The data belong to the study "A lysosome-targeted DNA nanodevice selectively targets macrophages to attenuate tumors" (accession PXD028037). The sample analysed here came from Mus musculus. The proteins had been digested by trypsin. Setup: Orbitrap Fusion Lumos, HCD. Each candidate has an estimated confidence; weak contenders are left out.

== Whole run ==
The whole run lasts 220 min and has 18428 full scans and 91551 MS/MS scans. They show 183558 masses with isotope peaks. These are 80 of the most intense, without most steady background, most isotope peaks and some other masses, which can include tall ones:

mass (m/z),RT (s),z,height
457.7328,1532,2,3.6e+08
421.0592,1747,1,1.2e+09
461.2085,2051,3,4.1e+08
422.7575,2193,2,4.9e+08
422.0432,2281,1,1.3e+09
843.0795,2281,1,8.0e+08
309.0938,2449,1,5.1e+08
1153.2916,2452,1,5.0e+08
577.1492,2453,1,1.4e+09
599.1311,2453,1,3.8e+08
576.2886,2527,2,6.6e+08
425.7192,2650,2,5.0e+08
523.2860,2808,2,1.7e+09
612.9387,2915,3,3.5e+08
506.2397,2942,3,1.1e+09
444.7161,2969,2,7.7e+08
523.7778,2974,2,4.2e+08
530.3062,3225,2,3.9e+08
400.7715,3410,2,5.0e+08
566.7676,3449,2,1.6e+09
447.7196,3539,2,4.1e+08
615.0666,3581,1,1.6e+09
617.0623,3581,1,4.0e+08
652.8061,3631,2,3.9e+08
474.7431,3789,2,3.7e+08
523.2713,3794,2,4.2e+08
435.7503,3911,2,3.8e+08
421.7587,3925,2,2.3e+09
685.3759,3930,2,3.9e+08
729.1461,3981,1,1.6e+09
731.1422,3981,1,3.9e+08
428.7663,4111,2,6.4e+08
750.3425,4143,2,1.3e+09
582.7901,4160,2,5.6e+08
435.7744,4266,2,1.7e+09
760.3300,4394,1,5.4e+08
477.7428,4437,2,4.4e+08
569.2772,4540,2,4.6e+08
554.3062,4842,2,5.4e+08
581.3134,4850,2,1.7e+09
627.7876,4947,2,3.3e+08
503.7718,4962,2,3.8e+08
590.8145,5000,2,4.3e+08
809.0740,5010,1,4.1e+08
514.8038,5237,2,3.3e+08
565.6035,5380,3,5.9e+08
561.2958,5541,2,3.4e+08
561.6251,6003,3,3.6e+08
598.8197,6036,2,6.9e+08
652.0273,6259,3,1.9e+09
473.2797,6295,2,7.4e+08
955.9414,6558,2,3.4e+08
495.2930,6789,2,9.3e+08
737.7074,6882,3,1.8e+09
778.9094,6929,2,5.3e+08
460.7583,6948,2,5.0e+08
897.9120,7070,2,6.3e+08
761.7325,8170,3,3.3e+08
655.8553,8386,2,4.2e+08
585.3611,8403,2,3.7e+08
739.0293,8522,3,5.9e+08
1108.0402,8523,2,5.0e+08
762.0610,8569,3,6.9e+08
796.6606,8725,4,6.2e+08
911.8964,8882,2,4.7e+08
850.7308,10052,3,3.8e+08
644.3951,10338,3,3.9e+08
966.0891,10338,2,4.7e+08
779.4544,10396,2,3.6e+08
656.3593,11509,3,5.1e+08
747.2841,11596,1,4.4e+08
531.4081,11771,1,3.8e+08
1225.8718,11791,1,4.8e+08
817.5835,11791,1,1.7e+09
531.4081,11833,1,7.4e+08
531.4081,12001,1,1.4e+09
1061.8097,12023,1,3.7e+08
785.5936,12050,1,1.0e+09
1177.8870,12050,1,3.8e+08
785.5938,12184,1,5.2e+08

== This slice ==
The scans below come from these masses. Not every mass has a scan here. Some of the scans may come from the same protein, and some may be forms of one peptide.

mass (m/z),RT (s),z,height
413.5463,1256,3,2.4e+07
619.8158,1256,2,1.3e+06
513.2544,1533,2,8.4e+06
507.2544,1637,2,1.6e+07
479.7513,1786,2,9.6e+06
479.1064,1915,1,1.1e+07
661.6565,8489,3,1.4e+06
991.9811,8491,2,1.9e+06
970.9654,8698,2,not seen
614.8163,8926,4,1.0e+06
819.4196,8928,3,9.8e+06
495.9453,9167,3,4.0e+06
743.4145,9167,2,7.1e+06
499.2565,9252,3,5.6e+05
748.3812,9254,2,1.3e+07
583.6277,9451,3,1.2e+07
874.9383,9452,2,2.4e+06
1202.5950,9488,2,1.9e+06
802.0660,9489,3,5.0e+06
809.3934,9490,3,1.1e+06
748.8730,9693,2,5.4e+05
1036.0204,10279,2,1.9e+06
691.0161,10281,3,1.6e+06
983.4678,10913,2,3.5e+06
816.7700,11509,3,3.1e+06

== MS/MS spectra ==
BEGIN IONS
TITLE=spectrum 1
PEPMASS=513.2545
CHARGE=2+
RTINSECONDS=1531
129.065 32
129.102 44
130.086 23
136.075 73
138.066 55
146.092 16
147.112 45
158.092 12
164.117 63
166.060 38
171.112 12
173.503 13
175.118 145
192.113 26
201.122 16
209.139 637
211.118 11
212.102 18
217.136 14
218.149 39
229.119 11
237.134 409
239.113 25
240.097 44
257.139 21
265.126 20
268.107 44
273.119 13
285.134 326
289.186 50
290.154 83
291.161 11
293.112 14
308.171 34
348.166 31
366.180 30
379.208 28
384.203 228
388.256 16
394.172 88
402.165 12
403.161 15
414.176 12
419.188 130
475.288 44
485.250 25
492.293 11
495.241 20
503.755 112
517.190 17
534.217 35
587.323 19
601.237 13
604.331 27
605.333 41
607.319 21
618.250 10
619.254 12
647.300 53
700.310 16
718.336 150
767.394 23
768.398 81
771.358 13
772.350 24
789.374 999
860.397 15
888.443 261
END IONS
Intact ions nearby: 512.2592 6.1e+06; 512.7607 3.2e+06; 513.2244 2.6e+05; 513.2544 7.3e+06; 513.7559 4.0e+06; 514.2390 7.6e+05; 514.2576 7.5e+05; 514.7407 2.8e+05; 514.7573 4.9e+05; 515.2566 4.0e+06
Fragment annotation: y1 = 175.12; y3 = 419.19; y4 = 534.22; y5 = 647.30; y6 = 718.34; y7 = 789.37; y8 = 888.44; b2 = 237.13; b3 = 308.17; b4 = 379.21; b5 = 492.29; b6 = 607.32; y1-NH3 = 158.09; y2-NH3 = 273.12; y3-NH3 = 402.17; y4-NH3 = 517.19; y7-H2O = 771.36; y7-NH3 = 772.35; a2 = 209.14; VA internal = 171.11; LD-CO internal = 201.12; LD internal = 229.12
Proposed peptide: HVAALDEDR
Posterior probability: 99%
Probable co-eluting peptide: QQYESVAAK [z=2] - y1 = 147.11; y2 = 218.15; y3 = 289.19; y4 = 388.26; y5 = 475.29; y6 = 604.33; y7 = 767.39

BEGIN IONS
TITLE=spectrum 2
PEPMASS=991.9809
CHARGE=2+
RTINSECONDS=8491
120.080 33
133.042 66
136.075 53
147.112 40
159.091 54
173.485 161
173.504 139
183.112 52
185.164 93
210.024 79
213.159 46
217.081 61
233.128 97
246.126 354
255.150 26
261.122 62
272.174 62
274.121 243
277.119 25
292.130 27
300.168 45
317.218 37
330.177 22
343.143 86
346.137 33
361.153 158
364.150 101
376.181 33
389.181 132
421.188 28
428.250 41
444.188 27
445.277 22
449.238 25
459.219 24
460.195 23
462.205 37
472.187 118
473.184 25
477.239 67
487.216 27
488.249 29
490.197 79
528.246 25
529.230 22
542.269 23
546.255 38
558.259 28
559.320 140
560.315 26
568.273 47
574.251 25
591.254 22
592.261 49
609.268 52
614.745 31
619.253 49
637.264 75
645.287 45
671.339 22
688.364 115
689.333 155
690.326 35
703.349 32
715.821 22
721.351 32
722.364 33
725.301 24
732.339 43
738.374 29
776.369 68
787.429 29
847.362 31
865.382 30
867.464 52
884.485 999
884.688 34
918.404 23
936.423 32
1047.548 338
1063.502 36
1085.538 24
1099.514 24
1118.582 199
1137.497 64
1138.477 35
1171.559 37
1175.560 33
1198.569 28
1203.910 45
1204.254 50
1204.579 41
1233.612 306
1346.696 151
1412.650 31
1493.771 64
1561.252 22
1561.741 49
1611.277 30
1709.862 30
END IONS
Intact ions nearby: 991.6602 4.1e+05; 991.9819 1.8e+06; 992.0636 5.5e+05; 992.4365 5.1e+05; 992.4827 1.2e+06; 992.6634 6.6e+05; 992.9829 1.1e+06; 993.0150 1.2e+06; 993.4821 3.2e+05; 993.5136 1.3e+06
Fragment annotation: y1 = 147.11; y3 = 317.22; y4 = 445.28; y5 = 559.32; y6 = 688.36; y7 = 787.43; y8 = 884.49; y9 = 1047.55; y10 = 1118.58; y11 = 1233.61; y12 = 1346.70; y13 = 1493.77; y15 = 1709.86; b2 = 274.12; b3 = 361.15; b4 = 490.20; b5 = 637.26; b7 = 865.38; b8 = 936.42; y4-NH3 = 428.25; y6-NH3 = 671.34; y8-NH3 = 867.46; y13-H2O++ = 738.37; b3-H2O = 343.14; b4-H2O = 472.19; b5-H2O = 619.25; b6-H2O = 732.34; b7-H2O = 847.36; b8-H2O = 918.40; a1 = 133.04; a2 = 246.13; a4 = 462.21; a5 = 609.27; SE internal = 217.08; YP-CO internal = 233.13; YP internal = 261.12; EF internal = 277.12; SEF-H2O internal = 346.14; SEF internal = 364.15; PVENQ internal = 568.27; immonium F = 120.08; immonium Y = 136.08
Proposed peptide: C[Carbamidomethyl]LSEFLDAYPVENQGLK
Posterior probability: 99%

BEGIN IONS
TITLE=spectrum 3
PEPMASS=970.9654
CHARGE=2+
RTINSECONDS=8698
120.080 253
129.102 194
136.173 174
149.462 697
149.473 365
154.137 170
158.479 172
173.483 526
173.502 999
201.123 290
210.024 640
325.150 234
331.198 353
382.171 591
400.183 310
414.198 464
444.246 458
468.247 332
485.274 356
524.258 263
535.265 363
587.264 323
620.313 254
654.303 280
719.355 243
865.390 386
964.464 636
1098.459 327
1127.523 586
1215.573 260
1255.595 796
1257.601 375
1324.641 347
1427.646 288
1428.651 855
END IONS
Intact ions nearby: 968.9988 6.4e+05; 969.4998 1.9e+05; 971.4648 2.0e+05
Fragment annotation: y4 = 535.27; y7 = 865.39; y8 = 964.46; y9 = 1127.52; y10 = 1255.60; b6 = 587.26
Proposed peptide: ASDAELVQYVC[Carbamidomethyl]VAVC[Carbamidomethyl]TR
Posterior probability: 90%

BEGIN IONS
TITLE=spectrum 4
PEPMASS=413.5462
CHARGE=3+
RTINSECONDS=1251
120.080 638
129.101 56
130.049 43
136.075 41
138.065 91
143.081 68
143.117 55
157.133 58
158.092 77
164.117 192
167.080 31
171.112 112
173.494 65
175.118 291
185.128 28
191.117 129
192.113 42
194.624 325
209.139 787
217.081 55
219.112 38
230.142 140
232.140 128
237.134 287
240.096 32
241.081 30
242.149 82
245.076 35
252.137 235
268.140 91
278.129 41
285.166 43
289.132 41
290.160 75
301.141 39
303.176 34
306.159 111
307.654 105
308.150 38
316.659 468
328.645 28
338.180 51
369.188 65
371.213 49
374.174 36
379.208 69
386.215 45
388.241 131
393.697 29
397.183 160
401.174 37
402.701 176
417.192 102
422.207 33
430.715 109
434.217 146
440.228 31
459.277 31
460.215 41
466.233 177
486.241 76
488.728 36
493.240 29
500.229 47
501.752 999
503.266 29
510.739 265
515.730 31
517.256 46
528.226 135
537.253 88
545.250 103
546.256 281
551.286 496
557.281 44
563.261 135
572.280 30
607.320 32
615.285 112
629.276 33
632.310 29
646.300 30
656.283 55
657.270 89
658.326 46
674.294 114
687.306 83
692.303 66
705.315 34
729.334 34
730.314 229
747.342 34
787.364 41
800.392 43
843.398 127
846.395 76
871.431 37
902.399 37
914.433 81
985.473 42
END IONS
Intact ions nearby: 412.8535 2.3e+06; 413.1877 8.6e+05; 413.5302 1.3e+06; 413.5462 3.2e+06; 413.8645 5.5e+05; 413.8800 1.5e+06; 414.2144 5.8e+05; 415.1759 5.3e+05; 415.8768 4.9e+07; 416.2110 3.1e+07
Compared with scan 1, this peptide measures about 213.12 Da heavier. The peaks in common include that scan's b2, b4, b6 and y1. Moved by the same mass: that scan's y3 to 632.31 (y5 here), y4 to 747.34 (y6 here).
Fragment annotation: y1 = 175.12; y2 = 232.14; y3 = 388.24; y3++ = 194.62; y4 = 503.27; y4++ = 252.14; y5 = 632.31; y5++ = 316.66; y6 = 747.34; y6++ = 374.17; y7++ = 430.72; y8++ = 466.23; y9++ = 501.75; y10++ = 551.29; b2 = 237.13; b4 = 379.21; b6 = 607.32; y1-NH3 = 158.09; y3-NH3 = 371.21; y4-NH3 = 486.24; y5-NH3 = 615.29; y5-H2O++ = 307.65; y6-H2O = 729.33; y6-NH3 = 730.31; y7-NH3 = 843.40; y8-NH3 = 914.43; y9-NH3 = 985.47; y9-NH3++ = 493.24; b3-H2O = 290.16; b8-H2O++ = 417.19; a2 = 209.14; AA internal = 143.08; VA-CO internal = 143.12; AL-CO internal = 157.13; VA internal = 171.11; AL internal = 185.13; DE-CO internal = 217.08; VAA internal = 242.15; DE internal = 245.08
Proposed peptide: HVAALDEDRGR
Posterior probability: 99%
Probable co-eluting peptide: QREMEEQMR [z=3] - b2 = 285.17; y2 = 306.16; y3 = 434.22; b4 = 545.25; y4 = 563.26; b5 = 674.29; y5 = 692.30

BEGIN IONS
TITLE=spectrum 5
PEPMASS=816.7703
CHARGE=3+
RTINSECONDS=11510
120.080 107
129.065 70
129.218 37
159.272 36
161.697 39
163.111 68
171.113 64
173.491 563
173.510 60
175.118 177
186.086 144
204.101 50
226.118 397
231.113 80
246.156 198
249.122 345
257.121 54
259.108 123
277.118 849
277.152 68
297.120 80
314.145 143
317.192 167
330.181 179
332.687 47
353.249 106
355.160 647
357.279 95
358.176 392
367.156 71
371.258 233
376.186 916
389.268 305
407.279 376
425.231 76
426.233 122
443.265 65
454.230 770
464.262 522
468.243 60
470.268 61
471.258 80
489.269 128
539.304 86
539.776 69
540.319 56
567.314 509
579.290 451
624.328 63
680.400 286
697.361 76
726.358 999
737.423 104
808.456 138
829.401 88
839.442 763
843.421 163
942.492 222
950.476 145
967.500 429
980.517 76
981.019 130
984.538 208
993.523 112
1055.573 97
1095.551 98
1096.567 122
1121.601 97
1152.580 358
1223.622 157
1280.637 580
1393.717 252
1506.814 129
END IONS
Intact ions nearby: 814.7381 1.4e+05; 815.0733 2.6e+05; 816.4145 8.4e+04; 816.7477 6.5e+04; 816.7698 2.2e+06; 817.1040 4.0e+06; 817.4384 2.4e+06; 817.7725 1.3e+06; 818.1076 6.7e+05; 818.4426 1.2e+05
Fragment annotation: y1 = 175.12; y2 = 246.16; y3 = 317.19; y4 = 464.26; y5 = 579.29; y6 = 726.36; y7 = 839.44; y8 = 967.50; y9 = 1095.55; y10 = 1152.58; y11 = 1223.62; y12 = 1280.64; y13 = 1393.72; y13++ = 697.36; y14 = 1506.81; y18++ = 980.52; b2 = 277.12; b3 = 376.19; b4 = 489.27; b7 = 843.42; b8 = 942.49; b9 = 1055.57; y8-NH3 = 950.48; y9-NH3++ = 539.78; b2-H2O = 259.11; b3-H2O = 358.18; b4-H2O = 471.26; a2 = 249.12; GA internal = 129.07; LG internal = 171.11; GQ internal = 186.09; PQ internal = 226.12; GQQ internal = 314.15; PQE internal = 355.16; PQEV internal = 454.23; IPQE internal = 468.24; PQEVI internal = 567.31; PQEVIL internal = 680.40; immonium F = 120.08; y18++ 13C = 981.02
Proposed peptide: EFVIPQEVILGAGQQLFDFAAR
Posterior probability: 99%

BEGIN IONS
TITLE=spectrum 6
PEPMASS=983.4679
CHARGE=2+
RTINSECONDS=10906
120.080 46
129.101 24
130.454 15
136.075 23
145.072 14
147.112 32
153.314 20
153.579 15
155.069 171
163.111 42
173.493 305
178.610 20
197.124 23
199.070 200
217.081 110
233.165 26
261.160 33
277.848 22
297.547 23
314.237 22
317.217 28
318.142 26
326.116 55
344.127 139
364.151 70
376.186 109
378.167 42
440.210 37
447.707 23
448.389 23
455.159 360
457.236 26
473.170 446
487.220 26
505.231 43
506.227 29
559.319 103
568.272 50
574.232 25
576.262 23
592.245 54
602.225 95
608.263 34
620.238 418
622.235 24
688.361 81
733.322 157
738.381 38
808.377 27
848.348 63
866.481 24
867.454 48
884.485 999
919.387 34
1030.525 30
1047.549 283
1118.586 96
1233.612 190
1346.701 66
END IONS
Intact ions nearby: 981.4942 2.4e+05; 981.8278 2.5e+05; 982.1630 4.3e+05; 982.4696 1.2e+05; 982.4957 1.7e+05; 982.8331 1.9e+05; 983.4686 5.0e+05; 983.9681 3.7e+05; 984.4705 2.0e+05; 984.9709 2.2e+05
Relative to scan 2, the neutral mass is about 17.03 Da lighter. The peaks in common include that scan's y3, y5, y6, y8, y9, y10, y11 and y12. Shifted by that mass: that scan's b3 to 344.13, b4 to 473.17, b5 to 620.24, b7 to 848.35, b8 to 919.39.
Fragment annotation: y1 = 147.11; y3 = 317.22; y5 = 559.32; y6 = 688.36; y8 = 884.49; y9 = 1047.55; y10 = 1118.59; y11 = 1233.61; y12 = 1346.70; b3 = 344.13; b4 = 473.17; b5 = 620.24; b6 = 733.32; b7 = 848.35; b8 = 919.39; y1-H2O = 129.10; y8-H2O = 866.48; y8-NH3 = 867.45; y9-NH3 = 1030.53; y13-H2O++ = 738.38; b3-H2O = 326.12; b4-H2O = 455.16; b5-H2O = 602.23; a5 = 592.25; SE-H2O internal = 199.07; SE internal = 217.08; FL-CO internal = 233.17; FL internal = 261.16; SEF internal = 364.15; FLD internal = 376.19; EFLD internal = 505.23; PVENQ internal = 568.27; immonium F = 120.08; immonium Y = 136.08
Proposed peptide: C[Pyro-carbamidomethyl]LSEFLDAYPVENQGLK
Posterior probability: 70%

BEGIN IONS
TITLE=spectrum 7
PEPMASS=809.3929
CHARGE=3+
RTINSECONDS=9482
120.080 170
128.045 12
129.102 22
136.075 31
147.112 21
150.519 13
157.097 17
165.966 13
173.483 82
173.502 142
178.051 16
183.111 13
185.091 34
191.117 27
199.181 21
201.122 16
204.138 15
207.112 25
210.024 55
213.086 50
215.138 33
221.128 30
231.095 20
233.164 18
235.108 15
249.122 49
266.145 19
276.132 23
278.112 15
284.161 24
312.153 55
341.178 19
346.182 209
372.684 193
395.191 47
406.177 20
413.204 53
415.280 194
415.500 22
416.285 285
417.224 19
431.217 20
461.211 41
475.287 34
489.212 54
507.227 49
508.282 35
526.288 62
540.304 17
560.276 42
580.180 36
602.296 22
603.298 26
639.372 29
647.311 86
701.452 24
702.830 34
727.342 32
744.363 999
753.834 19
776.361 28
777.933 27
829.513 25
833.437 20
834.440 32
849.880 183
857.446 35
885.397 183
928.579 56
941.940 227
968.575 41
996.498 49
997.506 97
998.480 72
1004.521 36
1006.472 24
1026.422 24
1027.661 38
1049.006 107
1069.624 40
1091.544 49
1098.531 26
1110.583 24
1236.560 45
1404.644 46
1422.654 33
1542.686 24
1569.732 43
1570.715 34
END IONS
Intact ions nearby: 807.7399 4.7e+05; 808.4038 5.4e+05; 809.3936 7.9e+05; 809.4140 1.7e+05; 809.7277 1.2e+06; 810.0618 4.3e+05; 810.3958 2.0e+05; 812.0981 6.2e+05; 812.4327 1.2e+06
Fragment annotation: y4 = 346.18; y5 = 461.21; y6 = 560.28; y7 = 647.31; y8 = 744.36; y8++ = 372.68; y9 = 857.45; y10 = 1004.52; y11 = 1091.54; y16++ = 849.88; y17++ = 885.40; y18++ = 941.94; y19++ = 998.48; y20++ = 1049.01; y21++ = 1098.53; b2 = 231.10; b4 = 431.22; b11 = 1236.56; b13 = 1422.65; b14 = 1569.73; y8-NH3 = 727.34; b2-H2O = 213.09; b3-H2O = 312.15; b4-H2O = 413.20; b5-H2O = 526.29; b6-H2O = 639.37; b13-H2O = 1404.64; PS-CO internal = 157.10; TV-H2O internal = 183.11; PS internal = 185.09; TV internal = 201.12; SF-CO internal = 207.11; TL internal = 215.14; SF internal = 235.11; PSV internal = 284.16; immonium F = 120.08
Proposed peptide: ETVTLLAPNC[Carbamidomethyl]DVSFIPSVDGGGR with a sodium ion in place of a proton (+21.982 Da) (unlocalised)
Posterior probability: 90%

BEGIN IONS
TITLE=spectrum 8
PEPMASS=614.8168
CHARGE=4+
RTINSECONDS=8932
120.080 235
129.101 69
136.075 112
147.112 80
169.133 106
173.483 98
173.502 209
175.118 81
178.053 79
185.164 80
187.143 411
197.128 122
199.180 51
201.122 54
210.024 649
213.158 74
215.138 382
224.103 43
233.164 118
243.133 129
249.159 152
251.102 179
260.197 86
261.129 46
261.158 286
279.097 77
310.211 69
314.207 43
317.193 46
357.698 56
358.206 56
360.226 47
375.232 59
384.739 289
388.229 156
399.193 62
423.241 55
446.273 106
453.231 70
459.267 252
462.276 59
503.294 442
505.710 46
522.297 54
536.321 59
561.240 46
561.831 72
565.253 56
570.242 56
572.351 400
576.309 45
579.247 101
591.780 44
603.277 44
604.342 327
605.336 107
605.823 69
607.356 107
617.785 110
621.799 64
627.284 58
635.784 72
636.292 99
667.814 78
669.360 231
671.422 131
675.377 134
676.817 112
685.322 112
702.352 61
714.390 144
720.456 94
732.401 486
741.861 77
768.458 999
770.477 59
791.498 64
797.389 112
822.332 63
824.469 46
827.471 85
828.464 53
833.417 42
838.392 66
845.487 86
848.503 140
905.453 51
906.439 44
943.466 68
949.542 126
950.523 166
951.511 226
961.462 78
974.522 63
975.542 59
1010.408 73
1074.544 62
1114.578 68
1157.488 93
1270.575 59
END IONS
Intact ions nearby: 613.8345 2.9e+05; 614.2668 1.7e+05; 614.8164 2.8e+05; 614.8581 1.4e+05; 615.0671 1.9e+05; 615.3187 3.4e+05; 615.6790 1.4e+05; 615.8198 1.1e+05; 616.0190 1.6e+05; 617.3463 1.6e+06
Fragment annotation: y1 = 175.12; y3 = 375.23; y4 = 446.27; y5 = 503.29; y6 = 604.34; y7 = 675.38; y8 = 732.40; y9 = 845.49; y9++ = 423.24; y10 = 974.52; b10 = 1010.41; b10++ = 505.71; b11 = 1157.49; b11++ = 579.25; b12 = 1270.58; b12++ = 635.78; b13++ = 685.32; b14++ = 741.86; y3-NH3 = 358.21; y8-H2O = 714.39; y8-H2O++ = 357.70; y9-H2O = 827.47; y9-NH3 = 828.46; b11-H2O++ = 570.24; b12-NH3++ = 627.28; b13-NH3++ = 676.82; b15-H2O++ = 797.39; immonium F = 120.08
Proposed peptide: STPHGTEQGDFLVLELGATGASLR
Posterior probability: 99%
Probable co-eluting peptide: LFVSEGSPGSLPVLAAAAR [z=3] - b2 = 261.16; y3 = 317.19; b3 = 360.23; y4 = 388.23; y5 = 459.27; y6 = 572.35; y7 = 671.42; b10 = 961.46; b11 = 1074.54

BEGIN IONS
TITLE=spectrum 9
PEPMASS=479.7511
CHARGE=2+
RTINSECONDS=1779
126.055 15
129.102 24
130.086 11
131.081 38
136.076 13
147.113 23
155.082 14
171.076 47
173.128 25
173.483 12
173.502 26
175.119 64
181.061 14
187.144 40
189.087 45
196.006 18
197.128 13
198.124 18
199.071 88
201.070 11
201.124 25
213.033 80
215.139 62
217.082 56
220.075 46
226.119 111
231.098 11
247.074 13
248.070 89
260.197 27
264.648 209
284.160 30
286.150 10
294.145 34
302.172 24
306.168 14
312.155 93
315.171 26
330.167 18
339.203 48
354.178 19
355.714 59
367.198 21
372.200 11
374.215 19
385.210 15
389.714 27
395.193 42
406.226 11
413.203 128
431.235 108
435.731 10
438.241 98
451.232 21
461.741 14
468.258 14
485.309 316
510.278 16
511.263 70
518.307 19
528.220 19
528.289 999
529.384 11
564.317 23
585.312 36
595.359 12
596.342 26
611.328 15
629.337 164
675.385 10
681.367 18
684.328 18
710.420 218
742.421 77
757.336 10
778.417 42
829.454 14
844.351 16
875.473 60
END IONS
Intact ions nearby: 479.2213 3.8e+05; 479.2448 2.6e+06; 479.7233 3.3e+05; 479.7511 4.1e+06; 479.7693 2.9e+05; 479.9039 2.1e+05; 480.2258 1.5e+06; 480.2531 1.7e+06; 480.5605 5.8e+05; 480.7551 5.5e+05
Fragment annotation: y1 = 175.12; y3 = 374.22; y4 = 431.24; y5 = 528.29; y5++ = 264.65; y6 = 629.34; y6++ = 315.17; y7 = 742.42; y8 = 829.45; b2 = 217.08; b3 = 330.17; y2-NH3 = 286.15; y5-NH3 = 511.26; y6-H2O = 611.33; y6-H2O++ = 306.17; y8-H2O++ = 406.23; b2-H2O = 199.07; b3-H2O = 312.16; b4-H2O = 413.20; a2 = 189.09; a3 = 302.17; PG internal = 155.08; SL-CO internal = 173.13; LT-CO internal = 187.14; LT-H2O internal = 197.13; SL internal = 201.12; LT internal = 215.14; PGA internal = 226.12; PGAQ internal = 354.18
Proposed peptide: ESLTPGAQR
Posterior probability: 99%
Probable co-eluting peptide: MDSTEPPYSQKR [z=3] - b2 = 247.07; y4 = 518.31; y5 = 681.37; y6 = 778.42; y7 = 875.47

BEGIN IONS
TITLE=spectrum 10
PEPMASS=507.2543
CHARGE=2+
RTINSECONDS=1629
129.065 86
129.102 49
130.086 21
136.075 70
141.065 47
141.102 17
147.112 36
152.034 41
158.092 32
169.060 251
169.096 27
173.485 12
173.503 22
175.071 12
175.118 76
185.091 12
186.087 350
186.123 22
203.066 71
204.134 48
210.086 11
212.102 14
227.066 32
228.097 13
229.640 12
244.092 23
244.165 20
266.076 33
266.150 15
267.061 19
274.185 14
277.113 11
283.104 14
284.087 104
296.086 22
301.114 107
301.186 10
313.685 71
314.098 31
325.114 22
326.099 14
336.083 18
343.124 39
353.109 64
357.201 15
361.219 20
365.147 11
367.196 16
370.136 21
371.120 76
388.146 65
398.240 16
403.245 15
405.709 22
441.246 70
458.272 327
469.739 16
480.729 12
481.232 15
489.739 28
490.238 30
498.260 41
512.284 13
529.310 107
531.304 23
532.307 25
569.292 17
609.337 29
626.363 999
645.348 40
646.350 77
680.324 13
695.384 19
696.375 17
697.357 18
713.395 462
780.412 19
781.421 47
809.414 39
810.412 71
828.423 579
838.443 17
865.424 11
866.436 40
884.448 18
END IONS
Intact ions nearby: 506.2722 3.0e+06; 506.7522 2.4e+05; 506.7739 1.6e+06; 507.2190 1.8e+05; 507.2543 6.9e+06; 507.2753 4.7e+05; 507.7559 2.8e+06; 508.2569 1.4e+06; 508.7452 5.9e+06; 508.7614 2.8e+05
Fragment annotation: y1 = 175.12; y2 = 274.19; y3 = 361.22; y4 = 458.27; y5 = 529.31; y6 = 626.36; y6++ = 313.69; y7 = 713.40; y7++ = 357.20; y8 = 828.42; b2 = 186.09; b3 = 301.11; b4 = 388.15; y4-NH3 = 441.25; y5-NH3 = 512.28; y6-NH3 = 609.34; y7-H2O = 695.38; y7-NH3 = 696.38; y8-H2O = 810.41; y8-H2O++ = 405.71; y9-H2O++ = 469.74; b2-NH3 = 169.06; b3-H2O = 283.10; b3-NH3 = 284.09; b4-H2O = 370.14; b4-NH3 = 371.12; a2 = 158.09; PA-CO internal = 141.10; PA internal = 169.10; DS-CO internal = 175.07; SP internal = 185.09; DS internal = 203.07; QD internal = 244.09; PAP internal = 266.15
Proposed peptide: GQDSPAPSVR
Posterior probability: 99%
Probable co-eluting peptide: RVFQNYGK [z=2] - y1 = 147.11; y2 = 204.13; y3 = 367.20; b3 = 403.25; b4 = 531.30; b5 = 645.35

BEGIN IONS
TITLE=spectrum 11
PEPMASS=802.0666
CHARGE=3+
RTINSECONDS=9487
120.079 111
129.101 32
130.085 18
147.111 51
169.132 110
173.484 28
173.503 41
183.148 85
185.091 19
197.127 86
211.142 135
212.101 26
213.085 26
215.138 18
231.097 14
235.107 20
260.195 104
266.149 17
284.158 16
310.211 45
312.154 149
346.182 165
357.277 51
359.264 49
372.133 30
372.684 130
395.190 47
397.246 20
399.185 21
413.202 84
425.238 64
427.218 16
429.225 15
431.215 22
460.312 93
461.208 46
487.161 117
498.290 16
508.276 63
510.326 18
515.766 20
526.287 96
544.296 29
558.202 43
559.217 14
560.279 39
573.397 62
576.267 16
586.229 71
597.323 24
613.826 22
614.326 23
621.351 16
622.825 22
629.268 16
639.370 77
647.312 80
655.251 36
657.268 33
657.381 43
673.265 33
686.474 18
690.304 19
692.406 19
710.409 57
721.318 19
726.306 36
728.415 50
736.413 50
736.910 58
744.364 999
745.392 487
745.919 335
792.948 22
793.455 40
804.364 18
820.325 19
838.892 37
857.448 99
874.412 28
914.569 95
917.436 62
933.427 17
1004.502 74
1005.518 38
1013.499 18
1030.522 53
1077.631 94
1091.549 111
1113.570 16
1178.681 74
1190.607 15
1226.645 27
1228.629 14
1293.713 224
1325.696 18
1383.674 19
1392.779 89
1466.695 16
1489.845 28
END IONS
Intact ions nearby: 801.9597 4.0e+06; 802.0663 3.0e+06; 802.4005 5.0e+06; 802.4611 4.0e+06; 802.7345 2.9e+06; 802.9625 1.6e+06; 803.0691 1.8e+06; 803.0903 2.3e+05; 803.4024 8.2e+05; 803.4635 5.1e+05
Against scan 7, this peptide measures about 21.98 Da lighter. Shared peaks include scan 7's y5, y6, y7, y8, y8++, y9, y10 and y11. Moved by the same mass, divided by the ion's charge: that scan's y16++ to 838.89, y17++ to 874.41.
Fragment annotation: y4 = 346.18; y5 = 461.21; y6 = 560.28; y7 = 647.31; y8 = 744.36; y8++ = 372.68; y9 = 857.45; y9++ = 429.23; y10 = 1004.50; y11 = 1091.55; y12 = 1190.61; y16++ = 838.89; y17++ = 874.41; b2 = 231.10; b4 = 431.22; b5 = 544.30; b6 = 657.38; b7 = 728.42; b2-H2O = 213.09; b3-H2O = 312.15; b4-H2O = 413.20; b5-H2O = 526.29; b6-H2O = 639.37; b7-H2O = 710.41; PSV-H2O internal = 266.15; PSV internal = 284.16; PNC[Carbamidomethyl] internal = 372.13; IPSV internal = 397.25; PSVD internal = 399.19; PNC[Carbamidomethyl]D internal = 487.16; PNC[Carbamidomethyl]DV internal = 586.23; PNC[Carbamidomethyl]DVS internal = 673.27; immonium F = 120.08
Proposed peptide: ETVTLLAPNC[Carbamidomethyl]DVSFIPSVDGGGR
Posterior probability: 99%
Probable co-eluting peptide: IPVDTYNNILTVLK [z=2] - y1 = 147.11; b2 = 211.14; y2 = 260.20; b3 = 310.21; y3 = 359.26; b4 = 425.24; y4 = 460.31; y5 = 573.40; y8 = 914.57; b8 = 917.44; b9 = 1030.52; y9 = 1077.63; y10 = 1178.68; y12 = 1392.78

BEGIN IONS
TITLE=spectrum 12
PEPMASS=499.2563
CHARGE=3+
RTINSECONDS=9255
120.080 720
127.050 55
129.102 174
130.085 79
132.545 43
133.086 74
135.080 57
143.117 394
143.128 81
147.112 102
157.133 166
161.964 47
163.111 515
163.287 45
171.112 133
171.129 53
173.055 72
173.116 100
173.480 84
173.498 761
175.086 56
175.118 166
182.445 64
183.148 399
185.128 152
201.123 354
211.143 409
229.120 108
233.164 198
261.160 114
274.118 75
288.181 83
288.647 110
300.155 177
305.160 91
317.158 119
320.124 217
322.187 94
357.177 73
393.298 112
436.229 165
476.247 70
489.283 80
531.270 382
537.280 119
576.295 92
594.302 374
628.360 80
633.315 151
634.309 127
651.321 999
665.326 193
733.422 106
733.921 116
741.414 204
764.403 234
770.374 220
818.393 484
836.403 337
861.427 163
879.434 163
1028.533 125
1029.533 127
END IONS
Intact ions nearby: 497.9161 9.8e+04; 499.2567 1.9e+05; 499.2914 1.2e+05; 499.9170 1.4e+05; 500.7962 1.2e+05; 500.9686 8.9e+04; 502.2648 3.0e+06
Fragment annotation: y1 = 175.12; y2 = 322.19; y3 = 436.23; y4 = 537.28; y5 = 594.30; y6 = 651.32; y7 = 764.40; y8 = 879.43; b2 = 173.06; b3 = 320.12; y2-NH3 = 305.16; y5-H2O++ = 288.65; y6-H2O = 633.32; y6-H2O++ = 317.16; y8-H2O = 861.43; ALD internal = 300.16; immonium F = 120.08
Proposed peptide: GDFLALDLGGTNFR
Posterior probability: 99%

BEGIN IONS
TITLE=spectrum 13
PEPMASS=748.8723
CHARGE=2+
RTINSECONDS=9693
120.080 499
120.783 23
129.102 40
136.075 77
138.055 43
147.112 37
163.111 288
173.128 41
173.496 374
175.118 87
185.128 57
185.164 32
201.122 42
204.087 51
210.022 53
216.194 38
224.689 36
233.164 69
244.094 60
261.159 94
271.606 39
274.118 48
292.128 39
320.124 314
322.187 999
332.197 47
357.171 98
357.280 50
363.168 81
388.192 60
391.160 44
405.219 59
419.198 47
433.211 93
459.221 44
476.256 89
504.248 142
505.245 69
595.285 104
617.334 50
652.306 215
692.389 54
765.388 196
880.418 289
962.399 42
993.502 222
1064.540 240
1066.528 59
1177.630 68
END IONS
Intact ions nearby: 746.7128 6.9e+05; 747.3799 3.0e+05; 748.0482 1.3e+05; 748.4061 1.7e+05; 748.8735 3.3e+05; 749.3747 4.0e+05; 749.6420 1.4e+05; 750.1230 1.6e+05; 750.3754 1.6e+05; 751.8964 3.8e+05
Against scan 12, the neutral mass is about 0.98 Da heavier. Recurring here: that scan's b3, y1 and y2. Moved by the same mass: that scan's y5 to 595.29, y6 to 652.31, y7 to 765.39, y8 to 880.42.
Fragment annotation: y1 = 175.12; y2 = 322.19; y5 = 595.29; y6 = 652.31; y7 = 765.39; y8 = 880.42; y9 = 993.50; y10 = 1064.54; y11 = 1177.63; b3 = 320.12; b4 = 433.21; b5 = 504.25; b6 = 617.33; a3 = 292.13; LA internal = 185.13; FL-CO internal = 233.16; FL internal = 261.16; FLA internal = 332.20; immonium F = 120.08
Proposed peptide: GDFLALDLGGTN[Deamidated]FR
Posterior probability: 99%

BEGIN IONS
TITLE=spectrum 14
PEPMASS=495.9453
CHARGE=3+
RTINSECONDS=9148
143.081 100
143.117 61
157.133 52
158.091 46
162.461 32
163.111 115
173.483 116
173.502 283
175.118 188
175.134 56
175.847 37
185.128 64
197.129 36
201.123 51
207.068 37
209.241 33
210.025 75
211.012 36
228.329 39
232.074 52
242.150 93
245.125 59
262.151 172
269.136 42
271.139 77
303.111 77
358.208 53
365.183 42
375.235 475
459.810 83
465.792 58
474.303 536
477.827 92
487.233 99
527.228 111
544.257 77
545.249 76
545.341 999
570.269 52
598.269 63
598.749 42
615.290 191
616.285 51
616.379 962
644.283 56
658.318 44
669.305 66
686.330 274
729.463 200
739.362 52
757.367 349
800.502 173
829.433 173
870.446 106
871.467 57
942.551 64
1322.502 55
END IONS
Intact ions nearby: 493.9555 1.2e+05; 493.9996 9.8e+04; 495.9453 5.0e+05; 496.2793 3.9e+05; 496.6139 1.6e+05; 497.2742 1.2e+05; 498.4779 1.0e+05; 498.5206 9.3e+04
Fragment annotation: y1 = 175.12; y2 = 262.15; y3 = 375.24; y4 = 474.30; y5 = 545.34; y6 = 616.38; y7 = 729.46; y8 = 800.50; b2 = 143.08; b3 = 271.14; b5 = 544.26; b6 = 615.29; b7 = 686.33; b8 = 757.37; b9 = 870.45; y1-NH3 = 158.09; y2-NH3 = 245.13; y3-NH3 = 358.21; b5-NH3 = 527.23; b6-NH3 = 598.27; b7-NH3 = 669.31; b8-H2O = 739.36; AL-CO internal = 157.13; AL internal = 185.13; LS internal = 201.12; C[Carbamidomethyl]A internal = 232.07; QL internal = 242.15; C[Carbamidomethyl]AA internal = 303.11
Proposed peptide: AAQLC[Carbamidomethyl]AAALAAVLSR
Posterior probability: 99%

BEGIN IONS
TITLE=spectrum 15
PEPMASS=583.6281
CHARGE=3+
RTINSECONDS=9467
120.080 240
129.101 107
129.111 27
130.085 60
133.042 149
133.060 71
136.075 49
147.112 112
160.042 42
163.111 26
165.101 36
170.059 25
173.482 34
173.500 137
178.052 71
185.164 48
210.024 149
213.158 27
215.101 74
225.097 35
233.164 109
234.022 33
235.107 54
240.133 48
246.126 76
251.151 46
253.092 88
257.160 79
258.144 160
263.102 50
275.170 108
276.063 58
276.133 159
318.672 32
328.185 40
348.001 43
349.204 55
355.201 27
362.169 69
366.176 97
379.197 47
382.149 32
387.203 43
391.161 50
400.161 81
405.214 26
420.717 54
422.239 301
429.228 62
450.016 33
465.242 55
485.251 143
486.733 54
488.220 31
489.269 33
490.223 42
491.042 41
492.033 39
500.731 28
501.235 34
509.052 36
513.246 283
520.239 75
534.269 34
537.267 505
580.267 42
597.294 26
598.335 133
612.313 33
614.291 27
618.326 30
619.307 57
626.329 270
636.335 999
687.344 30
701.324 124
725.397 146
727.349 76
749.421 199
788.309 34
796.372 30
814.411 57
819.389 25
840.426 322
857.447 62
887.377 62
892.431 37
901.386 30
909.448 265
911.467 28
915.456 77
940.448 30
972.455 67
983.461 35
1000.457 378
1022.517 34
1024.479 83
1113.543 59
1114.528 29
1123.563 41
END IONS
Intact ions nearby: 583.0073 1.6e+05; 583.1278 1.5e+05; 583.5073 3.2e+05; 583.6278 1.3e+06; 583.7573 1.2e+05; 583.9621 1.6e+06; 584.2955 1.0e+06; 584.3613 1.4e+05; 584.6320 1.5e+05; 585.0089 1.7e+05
Fragment annotation: y1 = 147.11; y2 = 275.17; y3 = 422.24; y4 = 537.27; y5 = 636.34; y5++ = 318.67; y6 = 749.42; y7 = 909.45; y8 = 1024.48; y11++ = 687.34; b4 = 513.25; b5 = 626.33; b6 = 725.40; b7 = 840.43; b7++ = 420.72; b8 = 1000.46; b8++ = 500.73; b9 = 1113.54; y1-H2O = 129.10; y1-NH3 = 130.09; y2-H2O = 257.16; y2-NH3 = 258.14; y3-NH3 = 405.21; y4-NH3 = 520.24; y5-H2O = 618.33; y5-NH3 = 619.31; y7-NH3 = 892.43; a2 = 233.16; a5 = 598.34; a8 = 972.46; IV-CO internal = 185.16; IV internal = 213.16; VD internal = 215.10; DH-CO internal = 225.10; FD-CO internal = 235.11; HI internal = 251.15; DH internal = 253.09; FD internal = 263.10; DC[Carbamidomethyl] internal = 276.06; FQ internal = 276.13; IVD internal = 328.19; VDF internal = 362.17; DHI internal = 366.18; DFQ internal = 391.16; FDH internal = 400.16; IVDC[Carbamidomethyl] internal = 488.22; immonium F = 120.08; immonium C(cam) = 133.04; b8++ 13C = 501.24
Proposed peptide: LFDHIVDC[Carbamidomethyl]IVDFQK
Posterior probability: 99%
Probable co-eluting peptide: EASIYTGITLSEYFR [z=3] - y3 = 485.25; y4 = 614.29; y5 = 701.32; y6 = 814.41; y7 = 915.46

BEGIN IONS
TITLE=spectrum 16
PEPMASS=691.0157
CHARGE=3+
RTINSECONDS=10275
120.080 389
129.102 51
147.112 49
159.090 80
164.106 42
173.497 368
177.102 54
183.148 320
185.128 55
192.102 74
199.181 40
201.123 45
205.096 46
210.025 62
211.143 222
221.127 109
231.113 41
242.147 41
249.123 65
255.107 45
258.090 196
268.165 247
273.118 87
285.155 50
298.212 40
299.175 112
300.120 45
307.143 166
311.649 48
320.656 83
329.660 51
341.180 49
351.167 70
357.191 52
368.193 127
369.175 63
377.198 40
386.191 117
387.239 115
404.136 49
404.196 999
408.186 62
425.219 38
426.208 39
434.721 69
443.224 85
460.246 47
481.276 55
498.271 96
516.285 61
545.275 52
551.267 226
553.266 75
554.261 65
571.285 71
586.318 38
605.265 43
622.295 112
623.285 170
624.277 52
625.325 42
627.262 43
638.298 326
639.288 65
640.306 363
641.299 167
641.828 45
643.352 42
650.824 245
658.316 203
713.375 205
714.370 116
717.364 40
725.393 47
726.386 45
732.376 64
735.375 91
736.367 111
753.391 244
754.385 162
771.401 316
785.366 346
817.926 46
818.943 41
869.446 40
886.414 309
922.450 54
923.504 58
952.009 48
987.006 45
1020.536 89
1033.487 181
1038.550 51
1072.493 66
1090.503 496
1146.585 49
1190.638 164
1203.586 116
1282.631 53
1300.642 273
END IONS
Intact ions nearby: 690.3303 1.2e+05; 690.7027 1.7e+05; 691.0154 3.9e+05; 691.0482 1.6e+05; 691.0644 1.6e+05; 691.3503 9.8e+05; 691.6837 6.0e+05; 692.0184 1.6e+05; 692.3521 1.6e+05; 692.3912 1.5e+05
Fragment annotation: y1 = 147.11; y2 = 307.14; y3 = 404.20; y4 = 551.27; y5 = 638.30; y6 = 785.37; y7 = 886.41; y8 = 1033.49; y9 = 1090.50; y10 = 1203.59; y11 = 1300.64; y11++ = 650.82; b3 = 299.18; b5 = 443.22; b6 = 571.29; b7 = 658.32; b8 = 771.40; b11 = 1038.55; y1-H2O = 129.10; y9-H2O = 1072.49; y11-H2O = 1282.63; b4-H2O = 368.19; b4-NH3 = 369.18; b5-H2O = 425.22; b6-NH3 = 554.26; b7-H2O = 640.31; b8-H2O = 753.39; GF-CO internal = 177.10; LP-CO internal = 183.15; LS internal = 201.12; GF internal = 205.10; LP internal = 211.14; FT-CO internal = 221.13; FT-H2O internal = 231.11; FT internal = 249.12; SGQ-H2O internal = 255.11; PC[Carbamidomethyl] internal = 258.09; PLG internal = 268.17; SGQ internal = 273.12; PLGFT internal = 516.29; immonium F = 120.08
Proposed peptide: QGLSGQSLPLGFTFSFPC[Carbamidomethyl]K
Posterior probability: 99%

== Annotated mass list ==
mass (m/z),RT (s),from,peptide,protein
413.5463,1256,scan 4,HVAALDEDRGR,Hk3
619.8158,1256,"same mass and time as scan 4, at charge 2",HVAALDEDRGR,Hk3
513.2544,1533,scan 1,HVAALDEDR,Hk3
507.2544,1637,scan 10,GQDSPAPSVR,Hk3
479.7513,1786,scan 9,ESLTPGAQR,Hk3
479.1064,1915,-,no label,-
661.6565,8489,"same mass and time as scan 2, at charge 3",C[Carbamidomethyl]LSEFLDAYPVENQGLK,Hk3
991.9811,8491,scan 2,C[Carbamidomethyl]LSEFLDAYPVENQGLK,Hk3
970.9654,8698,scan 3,ASDAELVQYVC[Carbamidomethyl]VAVC[Carbamidomethyl]TR,Hk3
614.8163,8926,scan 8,STPHGTEQGDFLVLELGATGASLR,Hk3
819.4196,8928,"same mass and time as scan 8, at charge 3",STPHGTEQGDFLVLELGATGASLR,Hk3
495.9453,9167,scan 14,AAQLC[Carbamidomethyl]AAALAAVLSR,Hk3
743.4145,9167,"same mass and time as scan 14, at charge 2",AAQLC[Carbamidomethyl]AAALAAVLSR,Hk3
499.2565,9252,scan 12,GDFLALDLGGTNFR,Hk3 (or a close relative)
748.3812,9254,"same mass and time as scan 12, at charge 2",GDFLALDLGGTNFR,Hk3 (or a close relative)
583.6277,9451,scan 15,LFDHIVDC[Carbamidomethyl]IVDFQK,Hk3
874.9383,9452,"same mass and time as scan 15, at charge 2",LFDHIVDC[Carbamidomethyl]IVDFQK,Hk3
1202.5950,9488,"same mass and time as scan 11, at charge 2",ETVTLLAPNC[Carbamidomethyl]DVSFIPSVDGGGR,Hk3
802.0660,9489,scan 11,ETVTLLAPNC[Carbamidomethyl]DVSFIPSVDGGGR,Hk3
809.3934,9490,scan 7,"ETVTLLAPNC[Carbamidomethyl]DVSFIPSVDGGGR, carrying a sodium ion in place of a proton (+21.982 Da) at an undetermined site",Hk3
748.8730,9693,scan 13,GDFLALDLGGTN[Deamidated]FR,Hk3 (or a close relative)
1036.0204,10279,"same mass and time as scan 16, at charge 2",QGLSGQSLPLGFTFSFPC[Carbamidomethyl]K,Hk3
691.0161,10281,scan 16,QGLSGQSLPLGFTFSFPC[Carbamidomethyl]K,Hk3
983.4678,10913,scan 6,C[Pyro-carbamidomethyl]LSEFLDAYPVENQGLK (uncertain),"Hk3, if the peptide is right"
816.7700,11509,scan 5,EFVIPQEVILGAGQQLFDFAAR,Hk3

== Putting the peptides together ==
- Scans 1, 2, 3, 4, 5, 7, 8, 9, 10, 11, 12, 13, 14, 15 and 16: 13 peptides of Hexokinase-3 (Hk3, Q3TRM8). These scans cover residues 62-71, 79-102, 122-160, 255-265, 295-303, 376-407, 440-462, 534-547, 579-592 and 594-612 of its 922 residues. 1 of the peptides could also come from a close relative. Scan 6 may belong here too.